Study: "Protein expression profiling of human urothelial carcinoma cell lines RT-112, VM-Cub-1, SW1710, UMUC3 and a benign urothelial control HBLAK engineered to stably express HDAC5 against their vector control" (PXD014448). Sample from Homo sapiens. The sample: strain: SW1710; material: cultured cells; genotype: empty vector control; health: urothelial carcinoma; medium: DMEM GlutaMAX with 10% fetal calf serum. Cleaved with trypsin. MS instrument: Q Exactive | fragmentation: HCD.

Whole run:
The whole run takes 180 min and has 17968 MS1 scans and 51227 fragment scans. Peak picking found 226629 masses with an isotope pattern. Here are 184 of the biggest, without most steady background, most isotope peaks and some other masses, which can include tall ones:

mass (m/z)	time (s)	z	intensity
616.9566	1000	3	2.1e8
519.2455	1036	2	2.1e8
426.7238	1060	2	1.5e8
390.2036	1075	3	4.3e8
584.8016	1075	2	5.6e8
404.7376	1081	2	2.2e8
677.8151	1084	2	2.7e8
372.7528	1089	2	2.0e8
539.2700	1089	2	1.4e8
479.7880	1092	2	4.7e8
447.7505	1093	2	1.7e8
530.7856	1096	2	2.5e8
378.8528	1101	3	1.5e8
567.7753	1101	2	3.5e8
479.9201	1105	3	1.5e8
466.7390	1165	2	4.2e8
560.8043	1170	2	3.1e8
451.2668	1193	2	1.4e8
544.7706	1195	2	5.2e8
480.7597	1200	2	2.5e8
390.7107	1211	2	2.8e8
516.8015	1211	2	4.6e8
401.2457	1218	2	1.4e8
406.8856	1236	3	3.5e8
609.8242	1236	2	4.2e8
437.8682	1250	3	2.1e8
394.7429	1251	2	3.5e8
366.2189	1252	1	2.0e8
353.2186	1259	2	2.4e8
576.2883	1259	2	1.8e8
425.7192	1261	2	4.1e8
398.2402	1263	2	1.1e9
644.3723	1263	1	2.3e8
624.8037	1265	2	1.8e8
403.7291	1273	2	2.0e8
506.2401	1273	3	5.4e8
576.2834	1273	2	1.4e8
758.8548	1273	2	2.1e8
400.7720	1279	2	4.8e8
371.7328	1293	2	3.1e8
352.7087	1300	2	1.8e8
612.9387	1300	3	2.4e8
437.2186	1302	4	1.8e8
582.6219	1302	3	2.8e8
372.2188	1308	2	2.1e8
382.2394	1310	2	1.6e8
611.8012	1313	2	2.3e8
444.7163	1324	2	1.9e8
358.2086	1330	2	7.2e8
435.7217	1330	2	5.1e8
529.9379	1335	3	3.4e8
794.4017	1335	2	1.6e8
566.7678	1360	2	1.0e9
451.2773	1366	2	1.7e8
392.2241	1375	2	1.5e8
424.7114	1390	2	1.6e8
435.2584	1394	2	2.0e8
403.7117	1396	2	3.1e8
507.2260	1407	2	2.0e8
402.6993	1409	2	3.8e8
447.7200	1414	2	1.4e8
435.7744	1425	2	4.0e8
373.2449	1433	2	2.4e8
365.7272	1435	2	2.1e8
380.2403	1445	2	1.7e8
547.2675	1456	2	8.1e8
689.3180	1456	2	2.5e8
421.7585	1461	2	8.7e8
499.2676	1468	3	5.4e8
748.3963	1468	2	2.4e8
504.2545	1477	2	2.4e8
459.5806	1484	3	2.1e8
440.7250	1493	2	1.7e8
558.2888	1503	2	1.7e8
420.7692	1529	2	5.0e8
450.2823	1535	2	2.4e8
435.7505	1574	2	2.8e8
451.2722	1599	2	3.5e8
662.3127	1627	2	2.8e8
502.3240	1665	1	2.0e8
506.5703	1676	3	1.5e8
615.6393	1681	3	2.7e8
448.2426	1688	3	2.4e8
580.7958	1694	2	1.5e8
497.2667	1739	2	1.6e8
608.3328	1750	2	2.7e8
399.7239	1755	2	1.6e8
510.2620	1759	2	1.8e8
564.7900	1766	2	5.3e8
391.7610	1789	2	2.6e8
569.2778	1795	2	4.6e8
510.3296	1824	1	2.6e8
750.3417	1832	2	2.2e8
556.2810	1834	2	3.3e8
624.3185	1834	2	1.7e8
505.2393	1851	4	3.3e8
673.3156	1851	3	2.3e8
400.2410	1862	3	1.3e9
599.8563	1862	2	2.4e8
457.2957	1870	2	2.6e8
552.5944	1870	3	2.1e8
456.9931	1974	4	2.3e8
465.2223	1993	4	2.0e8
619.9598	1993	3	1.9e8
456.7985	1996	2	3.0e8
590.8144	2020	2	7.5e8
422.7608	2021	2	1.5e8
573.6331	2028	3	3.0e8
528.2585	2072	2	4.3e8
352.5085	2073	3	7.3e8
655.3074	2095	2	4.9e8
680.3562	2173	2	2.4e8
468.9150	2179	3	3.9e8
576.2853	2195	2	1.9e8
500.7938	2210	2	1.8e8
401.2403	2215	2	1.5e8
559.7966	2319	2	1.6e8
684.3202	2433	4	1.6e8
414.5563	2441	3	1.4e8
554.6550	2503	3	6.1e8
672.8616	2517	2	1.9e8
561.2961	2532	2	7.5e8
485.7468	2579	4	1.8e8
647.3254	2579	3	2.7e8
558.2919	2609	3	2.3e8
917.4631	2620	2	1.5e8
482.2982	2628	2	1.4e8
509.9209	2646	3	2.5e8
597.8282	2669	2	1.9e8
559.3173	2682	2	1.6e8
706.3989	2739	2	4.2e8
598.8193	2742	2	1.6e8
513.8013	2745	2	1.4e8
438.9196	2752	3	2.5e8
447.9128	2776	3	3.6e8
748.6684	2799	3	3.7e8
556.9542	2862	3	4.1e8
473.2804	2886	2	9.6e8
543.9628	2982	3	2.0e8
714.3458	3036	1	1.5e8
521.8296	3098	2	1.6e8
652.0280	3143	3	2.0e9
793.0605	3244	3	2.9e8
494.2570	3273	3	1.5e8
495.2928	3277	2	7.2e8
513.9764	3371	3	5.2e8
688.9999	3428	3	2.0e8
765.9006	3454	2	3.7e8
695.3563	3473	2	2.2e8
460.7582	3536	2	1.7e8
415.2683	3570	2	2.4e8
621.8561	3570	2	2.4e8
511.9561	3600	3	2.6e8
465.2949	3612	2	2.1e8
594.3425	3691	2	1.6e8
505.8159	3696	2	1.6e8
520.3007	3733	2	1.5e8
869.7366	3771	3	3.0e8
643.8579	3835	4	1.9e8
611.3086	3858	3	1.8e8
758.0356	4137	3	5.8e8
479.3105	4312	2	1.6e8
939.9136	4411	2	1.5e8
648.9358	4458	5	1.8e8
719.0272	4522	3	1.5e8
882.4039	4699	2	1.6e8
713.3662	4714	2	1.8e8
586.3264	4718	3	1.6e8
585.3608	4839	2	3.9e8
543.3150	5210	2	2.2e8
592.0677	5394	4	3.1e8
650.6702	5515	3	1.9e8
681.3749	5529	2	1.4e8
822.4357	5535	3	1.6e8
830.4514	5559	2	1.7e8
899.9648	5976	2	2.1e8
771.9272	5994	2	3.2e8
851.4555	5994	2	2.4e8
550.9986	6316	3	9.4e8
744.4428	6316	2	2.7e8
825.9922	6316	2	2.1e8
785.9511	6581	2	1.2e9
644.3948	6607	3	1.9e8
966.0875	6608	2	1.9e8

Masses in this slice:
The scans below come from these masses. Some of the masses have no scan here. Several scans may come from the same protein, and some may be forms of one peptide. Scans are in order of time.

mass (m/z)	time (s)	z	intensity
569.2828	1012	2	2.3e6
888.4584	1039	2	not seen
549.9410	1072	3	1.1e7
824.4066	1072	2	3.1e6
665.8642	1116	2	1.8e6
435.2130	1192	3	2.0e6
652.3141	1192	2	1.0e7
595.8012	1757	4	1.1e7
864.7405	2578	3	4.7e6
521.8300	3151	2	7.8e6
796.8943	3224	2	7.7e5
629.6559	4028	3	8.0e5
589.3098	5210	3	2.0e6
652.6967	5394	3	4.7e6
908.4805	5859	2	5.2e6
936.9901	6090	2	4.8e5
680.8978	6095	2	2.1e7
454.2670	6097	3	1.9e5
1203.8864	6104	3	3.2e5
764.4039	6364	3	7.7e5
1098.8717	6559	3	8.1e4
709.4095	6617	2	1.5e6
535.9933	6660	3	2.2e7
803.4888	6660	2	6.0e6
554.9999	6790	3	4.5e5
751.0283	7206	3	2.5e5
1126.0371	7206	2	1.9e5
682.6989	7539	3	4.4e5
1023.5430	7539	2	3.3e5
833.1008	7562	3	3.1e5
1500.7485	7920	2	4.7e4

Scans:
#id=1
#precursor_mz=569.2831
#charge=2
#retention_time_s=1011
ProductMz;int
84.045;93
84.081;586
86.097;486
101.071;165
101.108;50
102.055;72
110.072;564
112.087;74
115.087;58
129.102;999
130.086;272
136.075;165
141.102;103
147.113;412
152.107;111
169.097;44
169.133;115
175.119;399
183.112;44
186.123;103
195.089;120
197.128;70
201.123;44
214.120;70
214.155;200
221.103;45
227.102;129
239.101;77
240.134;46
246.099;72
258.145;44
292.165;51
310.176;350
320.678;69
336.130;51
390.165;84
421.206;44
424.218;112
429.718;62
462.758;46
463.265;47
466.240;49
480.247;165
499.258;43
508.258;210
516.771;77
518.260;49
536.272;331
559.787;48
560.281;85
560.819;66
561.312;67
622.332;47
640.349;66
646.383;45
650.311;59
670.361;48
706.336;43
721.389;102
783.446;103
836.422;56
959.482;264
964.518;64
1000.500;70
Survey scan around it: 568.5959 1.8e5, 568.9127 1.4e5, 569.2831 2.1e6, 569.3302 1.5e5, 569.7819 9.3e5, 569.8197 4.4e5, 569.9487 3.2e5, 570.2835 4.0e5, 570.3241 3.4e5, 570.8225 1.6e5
Ions assigned: y1+ +R (175.119); y6+ (646.383); y7+ +H (783.446); y9+ +GC(cam) (1000.500); b2+ +HG (195.089); precursor-H2O++ (560.281); imm(L/I) (86.097); imm(H) (110.072); imm(R-NH3) (112.087)
Likeliest peptide: HGC(cam)HTVIASR (prob. 99%)
From: Peroxisomal 2,4-dienoyl-CoA reductase [(3E)-enoyl-CoA-producing] (DECR2, Q9NUI1)

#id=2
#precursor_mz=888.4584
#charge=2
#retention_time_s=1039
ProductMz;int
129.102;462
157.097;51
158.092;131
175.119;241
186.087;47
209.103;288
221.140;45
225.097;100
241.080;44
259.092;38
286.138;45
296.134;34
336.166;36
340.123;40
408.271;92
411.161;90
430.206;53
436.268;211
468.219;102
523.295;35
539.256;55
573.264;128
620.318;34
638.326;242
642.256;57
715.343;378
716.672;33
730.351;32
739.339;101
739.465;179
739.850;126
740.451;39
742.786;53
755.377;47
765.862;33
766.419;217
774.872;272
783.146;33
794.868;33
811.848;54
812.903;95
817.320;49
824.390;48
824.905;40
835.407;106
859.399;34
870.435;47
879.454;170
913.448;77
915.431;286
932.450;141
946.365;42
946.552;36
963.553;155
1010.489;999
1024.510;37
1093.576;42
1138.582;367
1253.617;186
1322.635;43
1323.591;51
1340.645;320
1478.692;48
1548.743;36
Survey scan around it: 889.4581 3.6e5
Ions assigned: y1+ +R (175.119); y9+ (913.448); y10+ +P (1010.489); y11+ +K (1138.582); y12+ +D (1253.617); y13+ +S (1340.645); y15+ +AH (1548.743); y15++ (774.872); b4+ (436.268); b5+ +S (523.295); b6+ +D (638.326); b7+ +K (766.419); y1-NH3+ (158.092); y13-H2O+ (1322.635); y14-H2O++ (730.351); y15-H2O++ (765.862); b6-H2O+ (620.318); a4+ (408.271); precursor-H2O++ (879.454); int(AH) (209.103); int(HS) (225.097); int(AHS) (296.134); int(HSD) (340.123); int(AHSD) (411.161); int(HSDK) (468.219)
Likeliest peptide: KVAHSDKPGSTSTASFR (prob. 90%)
From: Vesicle-associated membrane protein-associated protein A (VAPA, Q9P0L0)

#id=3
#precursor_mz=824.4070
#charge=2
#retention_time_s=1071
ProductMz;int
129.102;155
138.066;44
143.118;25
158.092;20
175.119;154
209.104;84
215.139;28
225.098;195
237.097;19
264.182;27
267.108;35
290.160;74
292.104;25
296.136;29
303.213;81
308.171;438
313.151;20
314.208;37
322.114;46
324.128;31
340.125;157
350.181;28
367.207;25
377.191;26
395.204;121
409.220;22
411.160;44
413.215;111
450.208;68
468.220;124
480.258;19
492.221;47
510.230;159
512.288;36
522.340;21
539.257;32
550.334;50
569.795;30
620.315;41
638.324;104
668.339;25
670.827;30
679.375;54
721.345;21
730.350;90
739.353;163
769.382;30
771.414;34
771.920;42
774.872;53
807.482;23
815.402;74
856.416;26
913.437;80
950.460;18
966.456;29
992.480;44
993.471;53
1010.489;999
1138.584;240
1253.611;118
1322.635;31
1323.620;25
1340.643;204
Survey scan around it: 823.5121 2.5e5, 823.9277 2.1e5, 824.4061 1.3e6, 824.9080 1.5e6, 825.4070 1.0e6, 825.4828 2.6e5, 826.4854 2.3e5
Relative to scan 2, this peptide measures about 128.10 Da lighter. Recurring here: scan 2's y1+, y9+, y10+, y11+, y12+, y13+ and y15++. Shifted by that mass: that scan's b4+ to 308.171 (b3+ here), b6+ to 510.230 (b5+ here), b7+ to 638.324 (b6+ here).
Ions assigned: y1+ +R (175.119); y3+ +SF (409.220); y4+ +A (480.258); y6+ +ST (668.339); y7+ +T (769.382); y8+ +S (856.416); y9+ +G (913.437); y10+ +P (1010.489); y11+ +K (1138.584); y11++ (569.795); y12+ +D (1253.611); y13+ +S (1340.643); y13++ (670.827); y14++ +H (739.353); y15++ +A (774.872); b3+ +VAH (308.171); b4+ +S (395.204); b5+ +D (510.230); b6+ +K (638.324); y1-NH3+ (158.092); y10-H2O+ (992.480); y10-NH3+ (993.471); y13-H2O+ (1322.635); y13-NH3+ (1323.620); y14-H2O++ (730.350); b3-H2O+ (290.160); b4-H2O+ (377.191); b5-H2O+ (492.221); b6-H2O+ (620.315); a2+ (143.118); a4+ (367.207); precursor-H2O++ (815.402); int(AH) (209.104); int(HS) (225.098); int(AHS) (296.136); int(HSD-H2O) (322.114); int(HSD) (340.125); int(AHSD) (411.160); int(HSDK) (468.220)
Likeliest peptide: VAHSDKPGSTSTASFR (prob. 99%)
From: Vesicle-associated membrane protein-associated protein A (VAPA, Q9P0L0)

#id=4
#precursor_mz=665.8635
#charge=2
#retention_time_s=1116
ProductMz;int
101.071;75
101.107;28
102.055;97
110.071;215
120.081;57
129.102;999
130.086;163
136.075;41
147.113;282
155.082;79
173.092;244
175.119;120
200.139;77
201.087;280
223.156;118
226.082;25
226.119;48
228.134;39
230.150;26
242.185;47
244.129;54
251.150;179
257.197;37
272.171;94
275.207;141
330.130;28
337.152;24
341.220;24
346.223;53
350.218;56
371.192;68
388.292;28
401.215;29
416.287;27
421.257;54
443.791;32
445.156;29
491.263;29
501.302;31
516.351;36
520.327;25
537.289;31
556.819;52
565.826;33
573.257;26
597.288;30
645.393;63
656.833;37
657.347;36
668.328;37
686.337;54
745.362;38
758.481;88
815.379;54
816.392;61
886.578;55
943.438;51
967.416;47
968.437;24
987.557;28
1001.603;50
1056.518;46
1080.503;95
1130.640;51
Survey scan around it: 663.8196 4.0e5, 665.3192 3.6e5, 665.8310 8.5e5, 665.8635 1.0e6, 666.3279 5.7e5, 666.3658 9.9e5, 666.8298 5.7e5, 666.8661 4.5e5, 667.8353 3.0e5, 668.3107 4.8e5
Ions assigned: y1+ +K (147.113); y2+ +K (275.207); y3+ +I (388.292); y4+ +Q (516.351); y5+ +E (645.393); y6+ +L (758.481); y7+ +K (886.578); y7++ (443.791); y8+ +D (1001.603); y8++ (501.302); y9+ +E (1130.640); y9++ (565.826); b2+ +AE (201.087); b3+ +E (330.130); b4+ +D (445.156); b5+ +K (573.257); b6+ +L (686.337); b7+ +E (815.379); b8+ +Q (943.438); b9+ +I (1056.518); y1-H2O+ (129.102); y1-NH3+ (130.086); y2-H2O+ (257.197); y9-H2O++ (556.819); b6-H2O+ (668.328); a2+ (173.092); precursor-NH3++ (657.347); int(LEQ) (371.192); imm(Q) (101.071); imm(K) (101.107); imm(E) (102.055)
Likeliest peptide: AEEDKLEQIKK (prob. 99%)
From: Prolyl 4-hydroxylase subunit alpha-1 (P4HA1, P13674)

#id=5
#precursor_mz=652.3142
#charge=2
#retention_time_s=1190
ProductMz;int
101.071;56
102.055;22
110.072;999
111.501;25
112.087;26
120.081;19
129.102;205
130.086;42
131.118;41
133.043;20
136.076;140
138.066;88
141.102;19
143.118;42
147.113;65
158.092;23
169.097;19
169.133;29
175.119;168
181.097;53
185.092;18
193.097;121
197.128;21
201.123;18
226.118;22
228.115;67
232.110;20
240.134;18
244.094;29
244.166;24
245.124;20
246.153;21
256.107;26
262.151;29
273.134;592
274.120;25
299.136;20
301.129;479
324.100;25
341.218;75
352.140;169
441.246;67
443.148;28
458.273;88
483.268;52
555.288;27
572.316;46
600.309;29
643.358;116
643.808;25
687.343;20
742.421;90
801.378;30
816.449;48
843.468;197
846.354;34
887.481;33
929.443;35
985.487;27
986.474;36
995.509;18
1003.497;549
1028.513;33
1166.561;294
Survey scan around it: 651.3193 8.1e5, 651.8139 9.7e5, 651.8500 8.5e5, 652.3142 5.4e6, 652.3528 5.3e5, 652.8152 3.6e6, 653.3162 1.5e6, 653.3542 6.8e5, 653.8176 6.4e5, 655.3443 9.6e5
Ions assigned: y1+ +R (175.119); y2+ +S (262.151); y4+ +PV (458.273); y5+ +N (572.316); y6+ +A (643.358); y7+ +V (742.421); y8+ +T (843.468); y9+ +C(cam) (1003.497); y10+ +Y (1166.561); b2+ +HY (301.129); b7+ (846.354); y1-NH3+ (158.092); y2-NH3+ (245.124); y4-NH3+ (441.246); y5-NH3+ (555.288); y9-H2O+ (985.487); y9-NH3+ (986.474); b3-H2O+ (443.148); a2+ (273.134); int(PV-CO) (169.133); int(PV) (197.128); int(TV) (201.123); int(YC(cam)) (324.100); imm(H) (110.072); imm(R-NH3) (112.087); imm(C(cam)) (133.043); imm(Y) (136.076)
Likeliest peptide: HYC(cam)TVANPVSR (prob. 99%)
From: Major vault protein (MVP, Q14764)

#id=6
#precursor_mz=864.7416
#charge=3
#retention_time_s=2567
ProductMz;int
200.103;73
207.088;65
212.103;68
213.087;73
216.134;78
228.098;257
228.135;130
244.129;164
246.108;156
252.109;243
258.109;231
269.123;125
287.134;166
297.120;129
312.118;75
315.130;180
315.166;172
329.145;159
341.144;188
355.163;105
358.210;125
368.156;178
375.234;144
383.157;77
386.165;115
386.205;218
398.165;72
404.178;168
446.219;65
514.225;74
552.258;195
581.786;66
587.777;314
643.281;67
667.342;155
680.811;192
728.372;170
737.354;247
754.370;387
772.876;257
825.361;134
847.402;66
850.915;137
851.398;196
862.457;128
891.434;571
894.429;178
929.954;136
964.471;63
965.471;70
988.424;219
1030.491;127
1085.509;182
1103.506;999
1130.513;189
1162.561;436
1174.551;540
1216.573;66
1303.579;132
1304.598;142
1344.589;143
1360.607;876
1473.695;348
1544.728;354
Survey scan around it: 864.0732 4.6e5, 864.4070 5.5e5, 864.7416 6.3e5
Ions assigned: y8+ (988.424); y10+ +VS (1174.551); y10++ (587.777); y11+ +E (1303.579); y19++ (1103.506); b4+ (514.225); y11-H2O++ (643.281); y18-NH3++ (1030.491); b3-NH3+ (368.156); int(QQE) (386.165)
Likeliest peptide: QQQEDMTILLSEVSAAC(cam)LHC(cam)EK via the M+2 peak (prob. 20%); Q(deam)QQEDMTILLSEVSAAC(cam)LHC(cam)EK via the M+1 peak (prob. 10%); something else (prob. 70%)
The extra dalton could be deamidation or an isotope peak.
From: E3 ubiquitin-protein ligase TRIM23 (TRIM23, P36406), if the peptide is right

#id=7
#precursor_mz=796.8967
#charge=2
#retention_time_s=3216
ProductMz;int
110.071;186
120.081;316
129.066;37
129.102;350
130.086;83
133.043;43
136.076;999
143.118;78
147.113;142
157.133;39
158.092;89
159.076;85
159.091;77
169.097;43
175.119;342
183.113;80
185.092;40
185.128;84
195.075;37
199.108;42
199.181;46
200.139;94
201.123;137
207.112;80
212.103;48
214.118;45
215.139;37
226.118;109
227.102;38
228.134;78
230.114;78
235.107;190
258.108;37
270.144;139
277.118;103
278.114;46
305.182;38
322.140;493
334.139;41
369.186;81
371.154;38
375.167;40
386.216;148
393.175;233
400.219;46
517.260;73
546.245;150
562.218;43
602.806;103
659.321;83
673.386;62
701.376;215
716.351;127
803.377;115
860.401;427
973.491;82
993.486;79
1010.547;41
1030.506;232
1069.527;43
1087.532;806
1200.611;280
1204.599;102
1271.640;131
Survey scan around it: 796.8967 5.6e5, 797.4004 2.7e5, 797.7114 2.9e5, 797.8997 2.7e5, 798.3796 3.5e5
Ions assigned: y1+ +R (175.119); y3+ +PN (386.216); y4+ +C(cam) (546.245); y5+ +I (659.321); y6+ +G (716.351); y7+ +S (803.377); y8+ +G (860.401); y9+ +L (973.491); y10+ +G (1030.506); y11+ +G (1087.532); y12+ +L (1200.611); y13+ +A (1271.640); b2+ +SA (159.076); b3+ +Y (322.140); b4+ +A (393.175); y1-NH3+ (158.092); y3-NH3+ (369.186); y11-H2O+ (1069.527); b4-H2O+ (375.167); int(AL-CO) (157.133); int(AL) (185.128); int(AY-CO) (207.112); int(PN) (212.103); int(LGG) (228.134); int(AY) (235.107); imm(C(cam)) (133.043); imm(Y) (136.076)
Likeliest peptide: SAYALGGLGSGIC(cam)PNR (prob. 99%)
From: Carbamoyl-phosphate synthase [ammonia], mitochondrial (CPS1, P31327)

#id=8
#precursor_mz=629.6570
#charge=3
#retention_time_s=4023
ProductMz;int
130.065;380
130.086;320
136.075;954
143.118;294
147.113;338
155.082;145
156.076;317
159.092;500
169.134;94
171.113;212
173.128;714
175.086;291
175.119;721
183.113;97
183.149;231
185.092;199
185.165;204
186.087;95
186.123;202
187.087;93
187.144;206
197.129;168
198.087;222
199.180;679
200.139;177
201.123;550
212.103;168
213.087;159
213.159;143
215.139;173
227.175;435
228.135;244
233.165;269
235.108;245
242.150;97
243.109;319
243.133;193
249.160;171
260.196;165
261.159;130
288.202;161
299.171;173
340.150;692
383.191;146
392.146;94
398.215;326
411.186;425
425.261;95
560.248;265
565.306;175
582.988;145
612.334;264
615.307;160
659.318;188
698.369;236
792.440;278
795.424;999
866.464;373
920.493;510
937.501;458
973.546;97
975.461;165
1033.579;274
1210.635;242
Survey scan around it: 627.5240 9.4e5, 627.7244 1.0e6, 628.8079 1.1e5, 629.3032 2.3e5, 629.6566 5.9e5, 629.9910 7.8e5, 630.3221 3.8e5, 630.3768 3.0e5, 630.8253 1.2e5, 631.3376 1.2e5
Ions assigned: y1+ +R (175.119); y3+ +LH (425.261); y5+ +SW (698.369); y6+ +P (795.424); y6++ (398.215); y7+ +A (866.464); y8+ +A (937.501); y11+ +SSV (1210.635); b2+ +(cam)-AN (243.109); b5-H2O+ (560.248); b6-H2O+ (659.318); int(VAA) (242.150); imm(W) (159.092)
Likeliest peptide: (cam)-ANSFTVSSVAAPSWLHR (prob. 65%); something else (prob. 35%)
From: Vigilin (HDLBP, Q00341), if the peptide is right

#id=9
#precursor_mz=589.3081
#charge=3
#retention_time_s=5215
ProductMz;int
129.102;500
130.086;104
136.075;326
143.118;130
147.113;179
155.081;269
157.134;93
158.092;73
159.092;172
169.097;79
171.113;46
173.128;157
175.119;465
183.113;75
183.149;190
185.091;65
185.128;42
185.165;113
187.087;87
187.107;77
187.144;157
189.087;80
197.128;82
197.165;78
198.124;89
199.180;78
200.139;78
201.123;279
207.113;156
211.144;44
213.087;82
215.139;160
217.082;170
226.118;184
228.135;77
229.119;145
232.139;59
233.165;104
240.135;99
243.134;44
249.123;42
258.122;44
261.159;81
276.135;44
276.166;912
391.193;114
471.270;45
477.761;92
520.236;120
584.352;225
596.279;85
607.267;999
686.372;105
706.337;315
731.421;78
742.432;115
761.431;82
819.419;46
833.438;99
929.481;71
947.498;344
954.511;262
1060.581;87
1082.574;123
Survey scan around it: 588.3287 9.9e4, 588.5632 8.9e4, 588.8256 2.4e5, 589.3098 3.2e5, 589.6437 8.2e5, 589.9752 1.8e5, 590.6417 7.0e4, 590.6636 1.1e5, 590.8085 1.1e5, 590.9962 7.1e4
Ions assigned: y1+ +R (175.119); y2+ +T (276.166); y3+ +D (391.193); y4+ +E (520.236); y5+ +S (607.267); y6+ +V (706.337); y7+ +L (819.419); b4+ (471.270); b5+ +I (584.352); b6+ +F (731.421); b8+ +TD (947.498); b9+ +L (1060.581); y1-NH3+ (158.092); b2-NH3+ (211.144); b8-H2O+ (929.481); int(VS-H2O) (169.097); int(VS) (187.107); int(TD-CO) (189.087); int(DL-CO) (201.123); int(TD) (217.082); int(DL) (229.119); int(IF-CO) (233.165); int(FT) (249.123); int(IF) (261.159); imm(W) (159.092)
Likeliest peptide: KVGWIFTDLVSEDTR (prob. 99%)
From: Nuclear protein localization protein 4 homolog (NPLOC4, Q8TAT6)

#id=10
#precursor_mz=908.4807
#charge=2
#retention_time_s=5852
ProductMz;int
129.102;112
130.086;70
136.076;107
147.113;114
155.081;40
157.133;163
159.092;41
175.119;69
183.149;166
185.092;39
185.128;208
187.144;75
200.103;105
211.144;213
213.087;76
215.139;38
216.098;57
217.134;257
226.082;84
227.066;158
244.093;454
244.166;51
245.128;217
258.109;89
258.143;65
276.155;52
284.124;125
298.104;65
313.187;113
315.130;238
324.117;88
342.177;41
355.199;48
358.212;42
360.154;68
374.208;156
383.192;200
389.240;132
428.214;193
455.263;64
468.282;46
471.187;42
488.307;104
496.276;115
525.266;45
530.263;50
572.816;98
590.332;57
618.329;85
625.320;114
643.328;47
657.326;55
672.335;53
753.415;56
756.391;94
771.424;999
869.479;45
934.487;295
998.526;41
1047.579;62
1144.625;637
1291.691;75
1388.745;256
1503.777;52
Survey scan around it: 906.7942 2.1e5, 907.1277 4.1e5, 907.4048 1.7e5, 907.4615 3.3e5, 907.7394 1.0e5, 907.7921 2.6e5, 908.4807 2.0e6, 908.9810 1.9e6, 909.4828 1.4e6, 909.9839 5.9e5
Ions assigned: y1+ +K (147.113); y2+ +E (276.155); y3+ +L (389.240); y4+ +V (488.307); y7+ +PGE (771.424); y8+ +Y (934.487); y9+ +L (1047.579); y10+ +P (1144.625); y10++ (572.816); y11+ +F (1291.691); y12+ +P (1388.745); y13+ +D (1503.777); b2+ +LA (185.128); b3+ +Q (313.187); b4+ +D (428.214); b5+ +P (525.266); b6+ +F (672.335); y1-H2O+ (129.102); y1-NH3+ (130.086); y2-H2O+ (258.143); y7-H2O+ (753.415); a2+ (157.133); int(PG) (155.081); int(PL-CO) (183.149); int(DP-CO) (185.092); int(AQ) (200.103); int(PL) (211.144); int(DP) (213.087); int(QD-CO) (216.098); int(PF-CO) (217.134); int(QD) (244.093); int(PF) (245.128); int(PGE) (284.124); int(AQD) (315.130); int(FPL) (358.212); int(DPF) (360.154); int(PLY) (374.208); int(PGEV) (383.192); int(PFPL) (455.263); int(PGEVL) (496.276); int(PFPLY) (618.329); int(PGEVLE) (625.320); int(PLYPGE) (657.326); imm(Y) (136.076)
Likeliest peptide: LAQDPFPLYPGEVLEK (prob. 99%)
From: Major vault protein (MVP, Q14764)

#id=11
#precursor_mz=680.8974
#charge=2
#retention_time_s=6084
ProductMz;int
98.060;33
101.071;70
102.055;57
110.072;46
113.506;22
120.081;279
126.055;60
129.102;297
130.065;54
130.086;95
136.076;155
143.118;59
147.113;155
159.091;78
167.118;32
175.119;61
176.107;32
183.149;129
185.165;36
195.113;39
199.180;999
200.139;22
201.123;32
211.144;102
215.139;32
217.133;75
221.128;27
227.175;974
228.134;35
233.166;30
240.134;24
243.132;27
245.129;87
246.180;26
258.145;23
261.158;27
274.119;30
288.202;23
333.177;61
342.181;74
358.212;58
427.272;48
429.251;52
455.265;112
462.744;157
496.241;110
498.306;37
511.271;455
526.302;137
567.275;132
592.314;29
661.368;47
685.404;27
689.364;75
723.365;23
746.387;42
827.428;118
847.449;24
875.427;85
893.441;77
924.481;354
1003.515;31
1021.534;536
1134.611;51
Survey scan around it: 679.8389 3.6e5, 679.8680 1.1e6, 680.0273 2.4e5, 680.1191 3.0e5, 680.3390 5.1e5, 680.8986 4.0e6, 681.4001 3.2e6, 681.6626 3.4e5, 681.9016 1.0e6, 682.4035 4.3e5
Ions assigned: y1+ +K (147.113); y3+ +GE (333.177); y4+ +Y (496.241); y5+ +A (567.275); y7+ +FL (827.428); y8+ +P (924.481); y8++ (462.744); y9+ +P (1021.534); y9++ (511.271); y10+ +I (1134.611); b2+ +II (227.175); y1-H2O+ (129.102); y1-NH3+ (130.086); y2-H2O+ (258.145); y9-H2O+ (1003.515); a2+ (199.180); int(PP-CO) (167.118); int(IP-CO) (183.149); int(PP) (195.113); int(IP) (211.144); int(PF-CO) (217.133); int(FL-CO) (233.166); int(PF) (245.129); int(FL) (261.158); int(PPF) (342.181); int(PFL) (358.212); int(PFLA) (429.251); int(IPPF) (455.265); int(PPFLA) (526.302); int(PFLAY) (592.314); int(PPFLAY) (689.364); imm(E) (102.055); imm(F) (120.081); imm(Y) (136.076)
Likeliest peptide: IIIPPFLAYGEK (prob. 99%)
From: Peptidyl-prolyl cis-trans isomerase FKBP10 (FKBP10, Q96AY3)

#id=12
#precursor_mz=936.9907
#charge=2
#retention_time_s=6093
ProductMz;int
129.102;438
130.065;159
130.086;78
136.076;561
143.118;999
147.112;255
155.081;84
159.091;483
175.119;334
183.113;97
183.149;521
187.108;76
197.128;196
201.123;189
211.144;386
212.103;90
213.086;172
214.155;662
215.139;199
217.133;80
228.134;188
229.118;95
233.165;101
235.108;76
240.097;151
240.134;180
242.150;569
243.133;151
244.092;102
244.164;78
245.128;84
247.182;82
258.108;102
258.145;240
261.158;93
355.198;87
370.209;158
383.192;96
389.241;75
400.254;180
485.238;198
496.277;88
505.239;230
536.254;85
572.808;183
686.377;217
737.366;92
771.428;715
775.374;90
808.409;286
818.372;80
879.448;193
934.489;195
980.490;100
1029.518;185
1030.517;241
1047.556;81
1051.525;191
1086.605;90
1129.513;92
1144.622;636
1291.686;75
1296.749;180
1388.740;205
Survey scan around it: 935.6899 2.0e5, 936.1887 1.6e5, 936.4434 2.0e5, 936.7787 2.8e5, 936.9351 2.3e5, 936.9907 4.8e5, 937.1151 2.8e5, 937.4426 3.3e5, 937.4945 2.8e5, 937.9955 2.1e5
Against scan 10, this peptide measures about 57.02 Da heavier. Recurring here: that scan's y3+, y7+, y8+, y9+, y10+, y10++, y11+ and y12+. Moved by the same mass: scan 10's b2+ to 242.150, b3+ to 370.209, b4+ to 485.238.
Ions assigned: y1+ +K (147.112); y3+ +LE (389.241); y7+ (771.428); y8+ +Y (934.489); y9+ +L (1047.556); y10+ +P (1144.622); y10++ (572.808); y11+ +F (1291.686); y12+ +P (1388.740); b2+ +(cam)-LA (242.150); b3+ +Q (370.209); b4+ +D (485.238); y1-H2O+ (129.102); y1-NH3+ (130.086); y2-H2O+ (258.145); b7-H2O+ (808.409); a1+ (143.118); a2+ (214.155); int(PG) (155.081); int(PL-CO) (183.149); int(EV-CO) (201.123); int(PL) (211.144); int(DP) (213.086); int(LE-CO) (215.139); int(PF-CO) (217.133); int(EV) (229.118); int(LE) (243.133); int(QD) (244.092); int(PF) (245.128); int(PGEV) (383.192); int(PGEVL) (496.277); imm(Y) (136.076)
Likeliest peptide: (cam)-LAQDPFPLYPGEVLEK (prob. 70%); something else (prob. 30%)
From: Major vault protein (MVP, Q14764), if the peptide is right

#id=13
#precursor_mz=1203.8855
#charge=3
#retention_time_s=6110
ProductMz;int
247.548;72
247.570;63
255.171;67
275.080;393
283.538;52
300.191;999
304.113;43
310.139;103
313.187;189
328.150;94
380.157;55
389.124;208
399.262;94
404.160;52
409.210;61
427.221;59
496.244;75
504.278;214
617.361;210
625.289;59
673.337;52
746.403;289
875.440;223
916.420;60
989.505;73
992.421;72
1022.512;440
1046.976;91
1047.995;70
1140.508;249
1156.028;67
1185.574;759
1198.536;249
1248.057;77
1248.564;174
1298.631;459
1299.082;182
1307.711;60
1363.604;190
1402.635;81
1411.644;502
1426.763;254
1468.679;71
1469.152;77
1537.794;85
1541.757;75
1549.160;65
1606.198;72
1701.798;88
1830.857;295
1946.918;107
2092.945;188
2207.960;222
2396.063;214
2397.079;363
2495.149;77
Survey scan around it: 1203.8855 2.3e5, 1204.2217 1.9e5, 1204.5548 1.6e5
Ions assigned: y4+ (504.278); y5+ +L (617.361); y6+ +E (746.403); y7+ +E (875.440); y8+ +F (1022.512); y9+ +Y (1185.574); y11+ +KL (1426.763); y12+ +D (1541.757); y13+ +C(cam) (1701.798); y14+ +E (1830.857); y16+ +FD (2092.945); y16++ (1046.976); y17+ +D (2207.960); y19+ +ST (2396.063); y19++ (1198.536); y20+ +V (2495.149); y20++ (1248.057); y23++ +PET (1411.644); y24++ +N(deam) (1469.152); y25++ +C(cam) (1549.160); y26++ +N (1606.198); b3+ +TVV (300.191); b4+ +V (399.262); b6+ +NC(cam) (673.337); b13+ (1402.635); int(NC(cam)) (275.080); int(STD) (304.113); int(PET-H2O) (310.139); int(VVN) (313.187); int(PET) (328.150); int(C(cam)DK) (404.160); int(PETV) (427.221); y20++ iso1 (1248.564); y19+ iso1 (2397.079)
Likeliest peptide: TVVVNC(cam)N(deam)PETVSTDFDEC(cam)DKLYFEELSLER (prob. 70%); TVVVNC(cam)NPETVSTDFDEC(cam)DKLYFEELSLER via the M+1 peak (prob. 10%); something else (prob. 20%)
The extra dalton could be deamidation or an isotope peak.
From: Carbamoyl-phosphate synthase [ammonia], mitochondrial (CPS1, P31327), if the peptide is right

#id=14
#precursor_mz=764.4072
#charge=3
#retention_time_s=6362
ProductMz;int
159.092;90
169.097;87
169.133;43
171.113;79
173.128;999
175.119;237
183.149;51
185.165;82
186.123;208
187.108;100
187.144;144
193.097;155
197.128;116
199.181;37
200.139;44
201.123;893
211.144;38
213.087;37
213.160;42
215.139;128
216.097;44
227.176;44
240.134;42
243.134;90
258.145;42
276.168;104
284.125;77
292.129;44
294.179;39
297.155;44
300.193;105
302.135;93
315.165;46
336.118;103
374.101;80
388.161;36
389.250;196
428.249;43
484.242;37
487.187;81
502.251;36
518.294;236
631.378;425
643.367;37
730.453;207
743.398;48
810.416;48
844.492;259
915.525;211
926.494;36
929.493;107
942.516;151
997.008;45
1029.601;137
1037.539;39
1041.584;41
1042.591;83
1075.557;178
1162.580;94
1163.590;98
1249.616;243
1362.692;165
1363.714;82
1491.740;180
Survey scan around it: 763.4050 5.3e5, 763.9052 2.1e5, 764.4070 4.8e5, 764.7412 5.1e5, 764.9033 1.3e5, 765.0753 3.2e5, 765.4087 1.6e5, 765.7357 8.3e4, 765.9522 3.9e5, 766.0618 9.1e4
Ions assigned: y1+ +R (175.119); y2+ +T (276.168); y3+ +L (389.250); y4+ +E (518.294); y5+ +L (631.378); y6+ +V (730.453); y7+ +N (844.492); y8+ +A (915.525); y9+ +C(cam) (1075.557); y10+ +S (1162.580); y11+ +S (1249.616); y12+ +L (1362.692); y13+ +E (1491.740); y14++ +K (810.416); b2+ +SL (201.123); b3+ +V (300.193); b5+ +SD (502.251); b9+ (929.493); b10+ +L (1042.591); y3-H2O++ (186.123); y19-NH3++ (1037.539); b5-H2O+ (484.242); a2+ (173.128); int(VS-H2O) (169.097); int(IG) (171.113); int(LV-CO) (185.165); int(VS) (187.108); int(LT-CO) (187.144); int(LT-H2O) (197.128); int(LV) (213.160); int(LT) (215.139); int(KE-H2O) (240.134); int(EL) (243.134); int(KE) (258.145); int(VSD-H2O) (284.125); int(GKE-H2O) (297.155); int(VSD) (302.135); int(GKE) (315.165); int(IGKE) (428.249); y10+ iso1 (1163.590)
Likeliest peptide: SLVSDIGKELSSC(cam)ANVLELTR (prob. 90%)
From: Pseudouridylate synthase TRUB1 (TRUB1, Q8WWH5)

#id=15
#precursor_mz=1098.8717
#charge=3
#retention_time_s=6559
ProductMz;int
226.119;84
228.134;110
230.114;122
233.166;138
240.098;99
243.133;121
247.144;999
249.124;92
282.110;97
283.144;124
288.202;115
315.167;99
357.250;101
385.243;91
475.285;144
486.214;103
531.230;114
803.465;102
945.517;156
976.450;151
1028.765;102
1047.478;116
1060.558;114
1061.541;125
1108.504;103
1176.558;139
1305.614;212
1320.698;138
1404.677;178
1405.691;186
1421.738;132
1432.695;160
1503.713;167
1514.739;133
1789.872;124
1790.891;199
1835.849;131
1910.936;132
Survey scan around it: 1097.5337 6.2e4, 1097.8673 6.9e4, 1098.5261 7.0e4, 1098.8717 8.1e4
Ions assigned: y2+ +LR (288.202); y10+ (1061.541); y11+ +D (1176.558); y12+ +E (1305.614); y13+ +V (1404.677); y17+ (1789.872); b3+ +NSL (315.167); b12+ (1432.695); b13+ +A (1503.713); y13+ iso1 (1405.691)
Likeliest peptide: NSLADIFEEREQANTAVVEDGSDC(cam)LAAVLR via the M+2 peak (prob. 85%); something else (prob. 15%)
From: Microtubule-actin cross-linking factor 1, isoforms 6/7 (MACF1, O94854)

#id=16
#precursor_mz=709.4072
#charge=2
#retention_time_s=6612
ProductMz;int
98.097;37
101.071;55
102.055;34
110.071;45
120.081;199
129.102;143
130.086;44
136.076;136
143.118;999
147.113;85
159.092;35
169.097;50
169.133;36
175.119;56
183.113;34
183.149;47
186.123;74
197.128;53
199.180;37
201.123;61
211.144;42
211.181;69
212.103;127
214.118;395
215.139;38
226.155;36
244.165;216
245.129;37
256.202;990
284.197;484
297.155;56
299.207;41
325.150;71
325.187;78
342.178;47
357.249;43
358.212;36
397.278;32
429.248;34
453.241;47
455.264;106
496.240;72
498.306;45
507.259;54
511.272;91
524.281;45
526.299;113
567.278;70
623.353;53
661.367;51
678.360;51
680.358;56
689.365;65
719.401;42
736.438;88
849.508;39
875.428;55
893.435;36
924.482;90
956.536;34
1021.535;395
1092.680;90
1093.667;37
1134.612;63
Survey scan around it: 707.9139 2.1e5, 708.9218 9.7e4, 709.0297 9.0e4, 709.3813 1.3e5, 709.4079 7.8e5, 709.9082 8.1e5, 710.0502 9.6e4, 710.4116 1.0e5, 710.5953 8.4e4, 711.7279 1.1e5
Relative to scan 11, the neutral mass is about 57.02 Da heavier. Shared peaks include that scan's y1+, y4+, y5+, y8+, y9+, y9++ and y10+. Shifted by that mass: that scan's b2+ to 284.197.
Ions assigned: y1+ +K (147.113); y4+ +YGE (496.240); y5+ +A (567.278); y6+ +L (680.358); y8+ +PF (924.482); y9+ +P (1021.535); y9++ (511.272); y10+ +I (1134.612); b2+ +(cam)-II (284.197); b3+ +I (397.278); y1-H2O+ (129.102); y1-NH3+ (130.086); a1+ (143.118); a2+ (256.202); int(IP-CO) (183.149); int(IP) (211.144); int(PF) (245.129); int(PPF) (342.178); int(PFL) (358.212); int(PFLA) (429.248); int(IPPF) (455.264); int(PPFLA) (526.299); int(PPFLAY) (689.365); imm(E) (102.055); imm(F) (120.081); imm(Y) (136.076)
Likeliest peptide: (cam)-IIIPPFLAYGEK (prob. 65%); something else (prob. 35%)
From: Peptidyl-prolyl cis-trans isomerase FKBP10 (FKBP10, Q96AY3), if the peptide is right

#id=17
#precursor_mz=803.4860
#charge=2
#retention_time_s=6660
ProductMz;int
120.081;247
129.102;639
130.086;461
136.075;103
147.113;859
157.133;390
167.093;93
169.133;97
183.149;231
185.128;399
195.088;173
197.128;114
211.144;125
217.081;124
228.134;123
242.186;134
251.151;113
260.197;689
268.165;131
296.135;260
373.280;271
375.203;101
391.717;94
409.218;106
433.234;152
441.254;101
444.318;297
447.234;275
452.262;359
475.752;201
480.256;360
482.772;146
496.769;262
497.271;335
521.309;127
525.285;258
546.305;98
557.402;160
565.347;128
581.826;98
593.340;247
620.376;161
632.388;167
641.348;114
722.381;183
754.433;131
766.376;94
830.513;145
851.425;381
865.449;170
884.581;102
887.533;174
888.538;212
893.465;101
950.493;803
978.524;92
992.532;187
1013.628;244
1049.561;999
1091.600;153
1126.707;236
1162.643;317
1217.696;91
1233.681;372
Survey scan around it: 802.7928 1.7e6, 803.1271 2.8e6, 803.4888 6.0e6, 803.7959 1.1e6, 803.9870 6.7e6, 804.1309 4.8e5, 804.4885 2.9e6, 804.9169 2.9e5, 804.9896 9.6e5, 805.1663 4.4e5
Ions assigned: y1+ +K (147.113); y2+ +L (260.197); y3+ +L (373.280); y4+ +A (444.318); y5+ +L (557.402); y8+ +EVV (884.581); y9+ +E (1013.628); y10+ +L (1126.707); y11++ +H (632.388); b2+ +AL (185.128); b5+ +TGH (480.256); b6+ +L (593.340); b7+ +E (722.381); b8+ +E (851.425); b9+ +V (950.493); b9++ (475.752); b10+ +V (1049.561); b10++ (525.285); b11+ +L (1162.643); b11++ (581.826); b12+ +A (1233.681); y1-H2O+ (129.102); y1-NH3+ (130.086); y2-H2O+ (242.186); b3-H2O+ (268.165); a2+ (157.133); a5+ (452.262); a6+ (565.347); int(GH-CO) (167.093); int(GH) (195.088); int(HL) (251.151); int(TGH) (296.135); int(LTGH) (409.218)
Likeliest peptide: ALTGHLEEVVLALLK (prob. 99%)
From: Annexin A1 (ANXA1, P04083)

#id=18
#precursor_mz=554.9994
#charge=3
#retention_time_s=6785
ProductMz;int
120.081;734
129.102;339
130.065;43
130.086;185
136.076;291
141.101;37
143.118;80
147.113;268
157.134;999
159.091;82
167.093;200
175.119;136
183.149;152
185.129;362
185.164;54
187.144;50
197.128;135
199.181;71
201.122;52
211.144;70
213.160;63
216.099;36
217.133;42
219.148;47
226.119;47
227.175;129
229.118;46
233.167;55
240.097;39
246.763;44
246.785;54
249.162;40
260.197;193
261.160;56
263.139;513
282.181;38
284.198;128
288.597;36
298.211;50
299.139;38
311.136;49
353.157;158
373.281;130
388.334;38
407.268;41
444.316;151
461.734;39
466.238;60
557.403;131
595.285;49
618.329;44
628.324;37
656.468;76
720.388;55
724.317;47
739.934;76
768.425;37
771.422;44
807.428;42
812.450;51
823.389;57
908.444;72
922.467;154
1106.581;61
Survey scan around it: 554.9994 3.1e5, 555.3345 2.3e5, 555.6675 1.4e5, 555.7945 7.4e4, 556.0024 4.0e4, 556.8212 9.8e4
Compared with scan 17, this peptide measures about 57.02 Da heavier. Shared peaks include scan 17's b2+, y1+, y2+, y3+, y4+ and y5+. Shifted by that mass: that scan's b8+ to 908.444, b10+ to 1106.581.
Ions assigned: y1+ +K (147.113); y2+ +L (260.197); y3+ +L (373.281); y3++ (187.144); y4+ +A (444.316); y5+ +L (557.403); y6+ +V (656.468); y13++ (739.934); b2+ +AL (185.129); b8+ (908.444); b10+ +VV (1106.581); y1-H2O+ (129.102); y1-NH3+ (130.086); a2+ (157.134); int(VLA) (284.198); int(LAL) (298.211); int(TGH(cam)) (353.157); int(LTGH(cam)) (466.238)
Likeliest peptide: ALTGH(cam)LEEVVLALLK (prob. 55%); ALTGHLEE(cam)VVLALLK (prob. 10%); ALTGHLE(cam)EVVLALLK (prob. 5%); something else (prob. 30%)
Too few site-determining ions to place the modification firmly.
From: Annexin A1 (ANXA1, P04083), if the peptide is right

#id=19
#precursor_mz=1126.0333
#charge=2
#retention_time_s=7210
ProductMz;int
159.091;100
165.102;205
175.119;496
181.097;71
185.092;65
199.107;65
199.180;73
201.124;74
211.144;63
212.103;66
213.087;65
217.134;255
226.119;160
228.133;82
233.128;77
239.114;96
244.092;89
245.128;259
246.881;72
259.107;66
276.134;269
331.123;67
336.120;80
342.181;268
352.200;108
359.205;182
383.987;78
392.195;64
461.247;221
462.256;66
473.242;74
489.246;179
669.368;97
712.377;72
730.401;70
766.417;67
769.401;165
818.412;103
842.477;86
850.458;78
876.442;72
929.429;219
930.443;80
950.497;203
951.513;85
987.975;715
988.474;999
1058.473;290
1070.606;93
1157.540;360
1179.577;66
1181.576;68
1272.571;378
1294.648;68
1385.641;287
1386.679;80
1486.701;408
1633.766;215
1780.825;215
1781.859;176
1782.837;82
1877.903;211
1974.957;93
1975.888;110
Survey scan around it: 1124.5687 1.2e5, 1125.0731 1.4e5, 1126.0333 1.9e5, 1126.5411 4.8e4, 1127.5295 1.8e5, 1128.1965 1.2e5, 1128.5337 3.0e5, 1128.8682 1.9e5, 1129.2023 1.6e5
Ions assigned: y1+ +R (175.119); y6+ (712.377); y7+ +G (769.401); y8+ +C(cam) (929.429); y9+ +E (1058.473); y10+ +V (1157.540); y11+ +D (1272.571); y12+ +L (1385.641); y13+ +T (1486.701); y14+ +F (1633.766); y15+ +F (1780.825); y16+ +P (1877.903); y17+ +P (1974.957); y17++ (987.975); b2+ +FQ (276.134); y16-H2O++ (930.443); b2-NH3+ (259.107); int(PF-CO) (217.134); int(QP) (226.119); int(PF) (245.128); int(PPF) (342.181); int(PFF) (392.195); int(PPFF) (489.246); y17++ iso1 (988.474)
Likeliest peptide: FQPPFFTLDVEC(cam)GGGFYIR via the M+1 peak (prob. 98%)
From: Pseudouridylate synthase TRUB1 (TRUB1, Q8WWH5)

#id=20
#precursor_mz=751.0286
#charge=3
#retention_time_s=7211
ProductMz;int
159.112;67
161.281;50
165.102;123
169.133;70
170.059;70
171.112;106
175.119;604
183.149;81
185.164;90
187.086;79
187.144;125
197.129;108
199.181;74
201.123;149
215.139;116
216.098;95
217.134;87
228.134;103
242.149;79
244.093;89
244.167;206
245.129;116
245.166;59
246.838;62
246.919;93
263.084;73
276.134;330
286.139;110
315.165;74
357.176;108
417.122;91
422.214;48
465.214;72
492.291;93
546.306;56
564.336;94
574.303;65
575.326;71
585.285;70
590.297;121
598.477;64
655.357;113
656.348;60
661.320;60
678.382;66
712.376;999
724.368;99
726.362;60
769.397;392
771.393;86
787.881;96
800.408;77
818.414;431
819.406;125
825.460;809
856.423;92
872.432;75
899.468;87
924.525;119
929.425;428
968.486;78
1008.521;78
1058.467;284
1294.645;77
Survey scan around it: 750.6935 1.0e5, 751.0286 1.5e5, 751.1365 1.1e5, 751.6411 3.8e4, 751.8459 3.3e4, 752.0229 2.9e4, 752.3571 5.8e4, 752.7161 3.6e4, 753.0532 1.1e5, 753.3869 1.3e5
Ions assigned: y1+ +R (175.119); y5+ (655.357); y6+ +G (712.376); y7+ +G (769.397); y8+ +C(cam) (929.425); y8++ (465.214); y9+ +E (1058.467); b2+ +FQ (276.134); int(PPFFT) (590.297)
Likeliest peptide: FQPPFFTLDVEC(cam)GGGFYIR via the M+1 peak (prob. 90%)
From: Pseudouridylate synthase TRUB1 (TRUB1, Q8WWH5)

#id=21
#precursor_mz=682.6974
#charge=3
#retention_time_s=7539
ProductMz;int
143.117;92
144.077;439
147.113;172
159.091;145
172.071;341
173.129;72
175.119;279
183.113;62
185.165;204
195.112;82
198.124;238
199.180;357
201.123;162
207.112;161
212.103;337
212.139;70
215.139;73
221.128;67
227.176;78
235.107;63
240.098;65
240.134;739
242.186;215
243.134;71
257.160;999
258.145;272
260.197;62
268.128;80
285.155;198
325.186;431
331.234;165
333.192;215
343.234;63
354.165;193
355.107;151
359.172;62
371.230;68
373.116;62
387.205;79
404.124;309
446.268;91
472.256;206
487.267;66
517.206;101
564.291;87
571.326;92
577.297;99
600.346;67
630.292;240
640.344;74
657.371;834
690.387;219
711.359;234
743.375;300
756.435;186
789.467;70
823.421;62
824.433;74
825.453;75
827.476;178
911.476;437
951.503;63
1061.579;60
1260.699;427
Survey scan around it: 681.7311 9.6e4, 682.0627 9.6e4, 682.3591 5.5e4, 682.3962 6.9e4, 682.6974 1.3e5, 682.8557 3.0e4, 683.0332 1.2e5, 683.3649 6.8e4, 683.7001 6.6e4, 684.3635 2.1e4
Ions assigned: y1+ +K (147.113); y2+ +W (333.192); y5+ +PNL (657.371); y6+ +V (756.435); y7+ +A (827.476); y9+ +SF (1061.579); b2+ +LL (227.176); b3+ +C(cam) (387.205); b6+ +GAD (630.292); b7+ +L (743.375); y5-NH3+ (640.344); a2+ (199.180); int(PNL) (325.186); int(C(cam)GAD) (404.124); imm(W) (159.091)
Likeliest peptide: LLC(cam)GADLLESFAVPNLWK (prob. 99%)
From: Nicotinamide/nicotinic acid mononucleotide adenylyltransferase 1 (NMNAT1, Q9HAN9)

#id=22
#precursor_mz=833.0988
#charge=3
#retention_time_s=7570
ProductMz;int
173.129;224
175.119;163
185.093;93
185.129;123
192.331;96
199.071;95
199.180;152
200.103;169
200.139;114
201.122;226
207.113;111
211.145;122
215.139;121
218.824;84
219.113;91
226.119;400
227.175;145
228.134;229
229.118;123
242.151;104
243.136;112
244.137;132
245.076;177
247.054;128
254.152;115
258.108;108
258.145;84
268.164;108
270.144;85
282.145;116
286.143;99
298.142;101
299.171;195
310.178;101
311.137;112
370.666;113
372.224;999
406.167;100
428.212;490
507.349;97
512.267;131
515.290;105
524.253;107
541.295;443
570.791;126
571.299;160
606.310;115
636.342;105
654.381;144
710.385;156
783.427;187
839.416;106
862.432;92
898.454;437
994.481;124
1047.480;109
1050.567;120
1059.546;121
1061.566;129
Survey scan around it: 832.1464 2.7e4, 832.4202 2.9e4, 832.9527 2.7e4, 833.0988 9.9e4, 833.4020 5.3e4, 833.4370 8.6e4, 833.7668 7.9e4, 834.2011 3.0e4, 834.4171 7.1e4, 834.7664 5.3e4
Ions assigned: y3+ +PQK (372.224); y9+ (1059.546); b2+ +(cam)-IQ (299.171); b3+ +E (428.212); b4+ +I (541.295); b5+ +I (654.381); b6+ +E (783.427); b7+ +D (898.454); y2-NH3+ (258.145); y10-NH3++ (571.299); b2-NH3+ (282.145)
Likeliest peptide: (cam)-IQEIIEDLEAQVTLEC(cam)AIPQK (prob. 40%); something else (prob. 60%)
From: Vigilin (HDLBP, Q00341), if the peptide is right

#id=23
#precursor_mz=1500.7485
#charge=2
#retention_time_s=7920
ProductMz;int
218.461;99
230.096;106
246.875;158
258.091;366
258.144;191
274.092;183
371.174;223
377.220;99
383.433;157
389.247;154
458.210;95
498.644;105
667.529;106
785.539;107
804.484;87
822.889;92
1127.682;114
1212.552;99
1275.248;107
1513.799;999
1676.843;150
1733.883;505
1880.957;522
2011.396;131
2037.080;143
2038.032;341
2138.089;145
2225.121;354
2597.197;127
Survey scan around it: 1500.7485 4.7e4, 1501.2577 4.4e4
Ions assigned: y3+ +TLR (389.247); y11+ (1127.682); y14+ +PC(cam)E (1513.799); y15+ +Y (1676.843); y16+ +G (1733.883); y17+ +F (1880.957); y20+ +TGV (2138.089); y21+ +S (2225.121); b3+ +SVA (258.144); int(PC(cam)-CO) (230.096); int(PC(cam)) (258.091); int(PC(cam)I) (371.174)
Likeliest peptide: SVAFPC(cam)ISTGVFGYPC(cam)EAAAEIVLATLR via the M+1 peak (prob. 90%)
From: ADP-ribose glycohydrolase MACROD1 (MACROD1, Q9BQ69)

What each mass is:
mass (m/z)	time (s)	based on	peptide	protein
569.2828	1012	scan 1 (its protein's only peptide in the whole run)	HGC(cam)HTVIASR	DECR2 (rests on one peptide)
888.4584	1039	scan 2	KVAHSDKPGSTSTASFR	VAPA
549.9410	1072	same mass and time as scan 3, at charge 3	VAHSDKPGSTSTASFR	VAPA
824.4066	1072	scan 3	VAHSDKPGSTSTASFR	VAPA
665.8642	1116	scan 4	AEEDKLEQIKK	P4HA1
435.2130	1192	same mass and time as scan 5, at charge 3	HYC(cam)TVANPVSR	MVP
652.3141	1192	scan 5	HYC(cam)TVANPVSR	MVP
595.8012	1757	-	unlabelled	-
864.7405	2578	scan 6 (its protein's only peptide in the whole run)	QQQEDMTILLSEVSAAC(cam)LHC(cam)EK via the M+2 peak (only a guess)	TRIM23, if the peptide is right (rests on one peptide)
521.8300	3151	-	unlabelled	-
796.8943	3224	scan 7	SAYALGGLGSGIC(cam)PNR	CPS1
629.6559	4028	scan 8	(cam)-ANSFTVSSVAAPSWLHR (uncertain)	HDLBP, if the peptide is right
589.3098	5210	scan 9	KVGWIFTDLVSEDTR	NPLOC4
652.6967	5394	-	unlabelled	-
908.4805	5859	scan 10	LAQDPFPLYPGEVLEK	MVP
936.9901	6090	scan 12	(cam)-LAQDPFPLYPGEVLEK (uncertain)	MVP, if the peptide is right
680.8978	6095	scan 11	IIIPPFLAYGEK	FKBP10
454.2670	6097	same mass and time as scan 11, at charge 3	IIIPPFLAYGEK	FKBP10
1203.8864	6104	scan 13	TVVVNC(cam)N(deam)PETVSTDFDEC(cam)DKLYFEELSLER (uncertain)	CPS1, if the peptide is right
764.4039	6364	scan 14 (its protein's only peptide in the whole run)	SLVSDIGKELSSC(cam)ANVLELTR	TRUB1 (rests on one peptide)
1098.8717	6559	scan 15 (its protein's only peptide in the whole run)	NSLADIFEEREQANTAVVEDGSDC(cam)LAAVLR via the M+2 peak	MACF1 (rests on one peptide)
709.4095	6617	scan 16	(cam)-IIIPPFLAYGEK (uncertain)	FKBP10, if the peptide is right
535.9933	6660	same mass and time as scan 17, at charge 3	ALTGHLEEVVLALLK	ANXA1
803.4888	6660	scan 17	ALTGHLEEVVLALLK	ANXA1
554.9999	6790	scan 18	ALTGH(cam)LEEVVLALLK (uncertain)	ANXA1, if the peptide is right
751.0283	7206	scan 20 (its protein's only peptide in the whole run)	FQPPFFTLDVEC(cam)GGGFYIR via the M+1 peak	TRUB1 (rests on one peptide)
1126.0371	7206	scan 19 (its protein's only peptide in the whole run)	FQPPFFTLDVEC(cam)GGGFYIR via the M+1 peak	TRUB1 (rests on one peptide)
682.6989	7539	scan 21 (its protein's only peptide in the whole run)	LLC(cam)GADLLESFAVPNLWK	NMNAT1 (rests on one peptide)
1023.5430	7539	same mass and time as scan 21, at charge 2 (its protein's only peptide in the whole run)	LLC(cam)GADLLESFAVPNLWK	NMNAT1 (rests on one peptide)
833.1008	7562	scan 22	(cam)-IQEIIEDLEAQVTLEC(cam)AIPQK (only a guess)	HDLBP, if the peptide is right
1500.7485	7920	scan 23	SVAFPC(cam)ISTGVFGYPC(cam)EAAAEIVLATLR via the M+1 peak	MACROD1

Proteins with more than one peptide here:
- Scans 2 and 3: 2 peptides of Vesicle-associated membrane protein-associated protein A (VAPA, Q9P0L0). These scans cover residues 205-221 of its 249 residues.
- Scans 5 and 10: 2 peptides of Major vault protein (MVP, Q14764). These scans cover residues 57-67 and 92-107 of its 893 residues. Scan 12 may belong here too.
- Scans 14, 19 and 20: 2 peptides of Pseudouridylate synthase TRUB1 (TRUB1, Q8WWH5). These scans cover residues 238-277 of its 349 residues.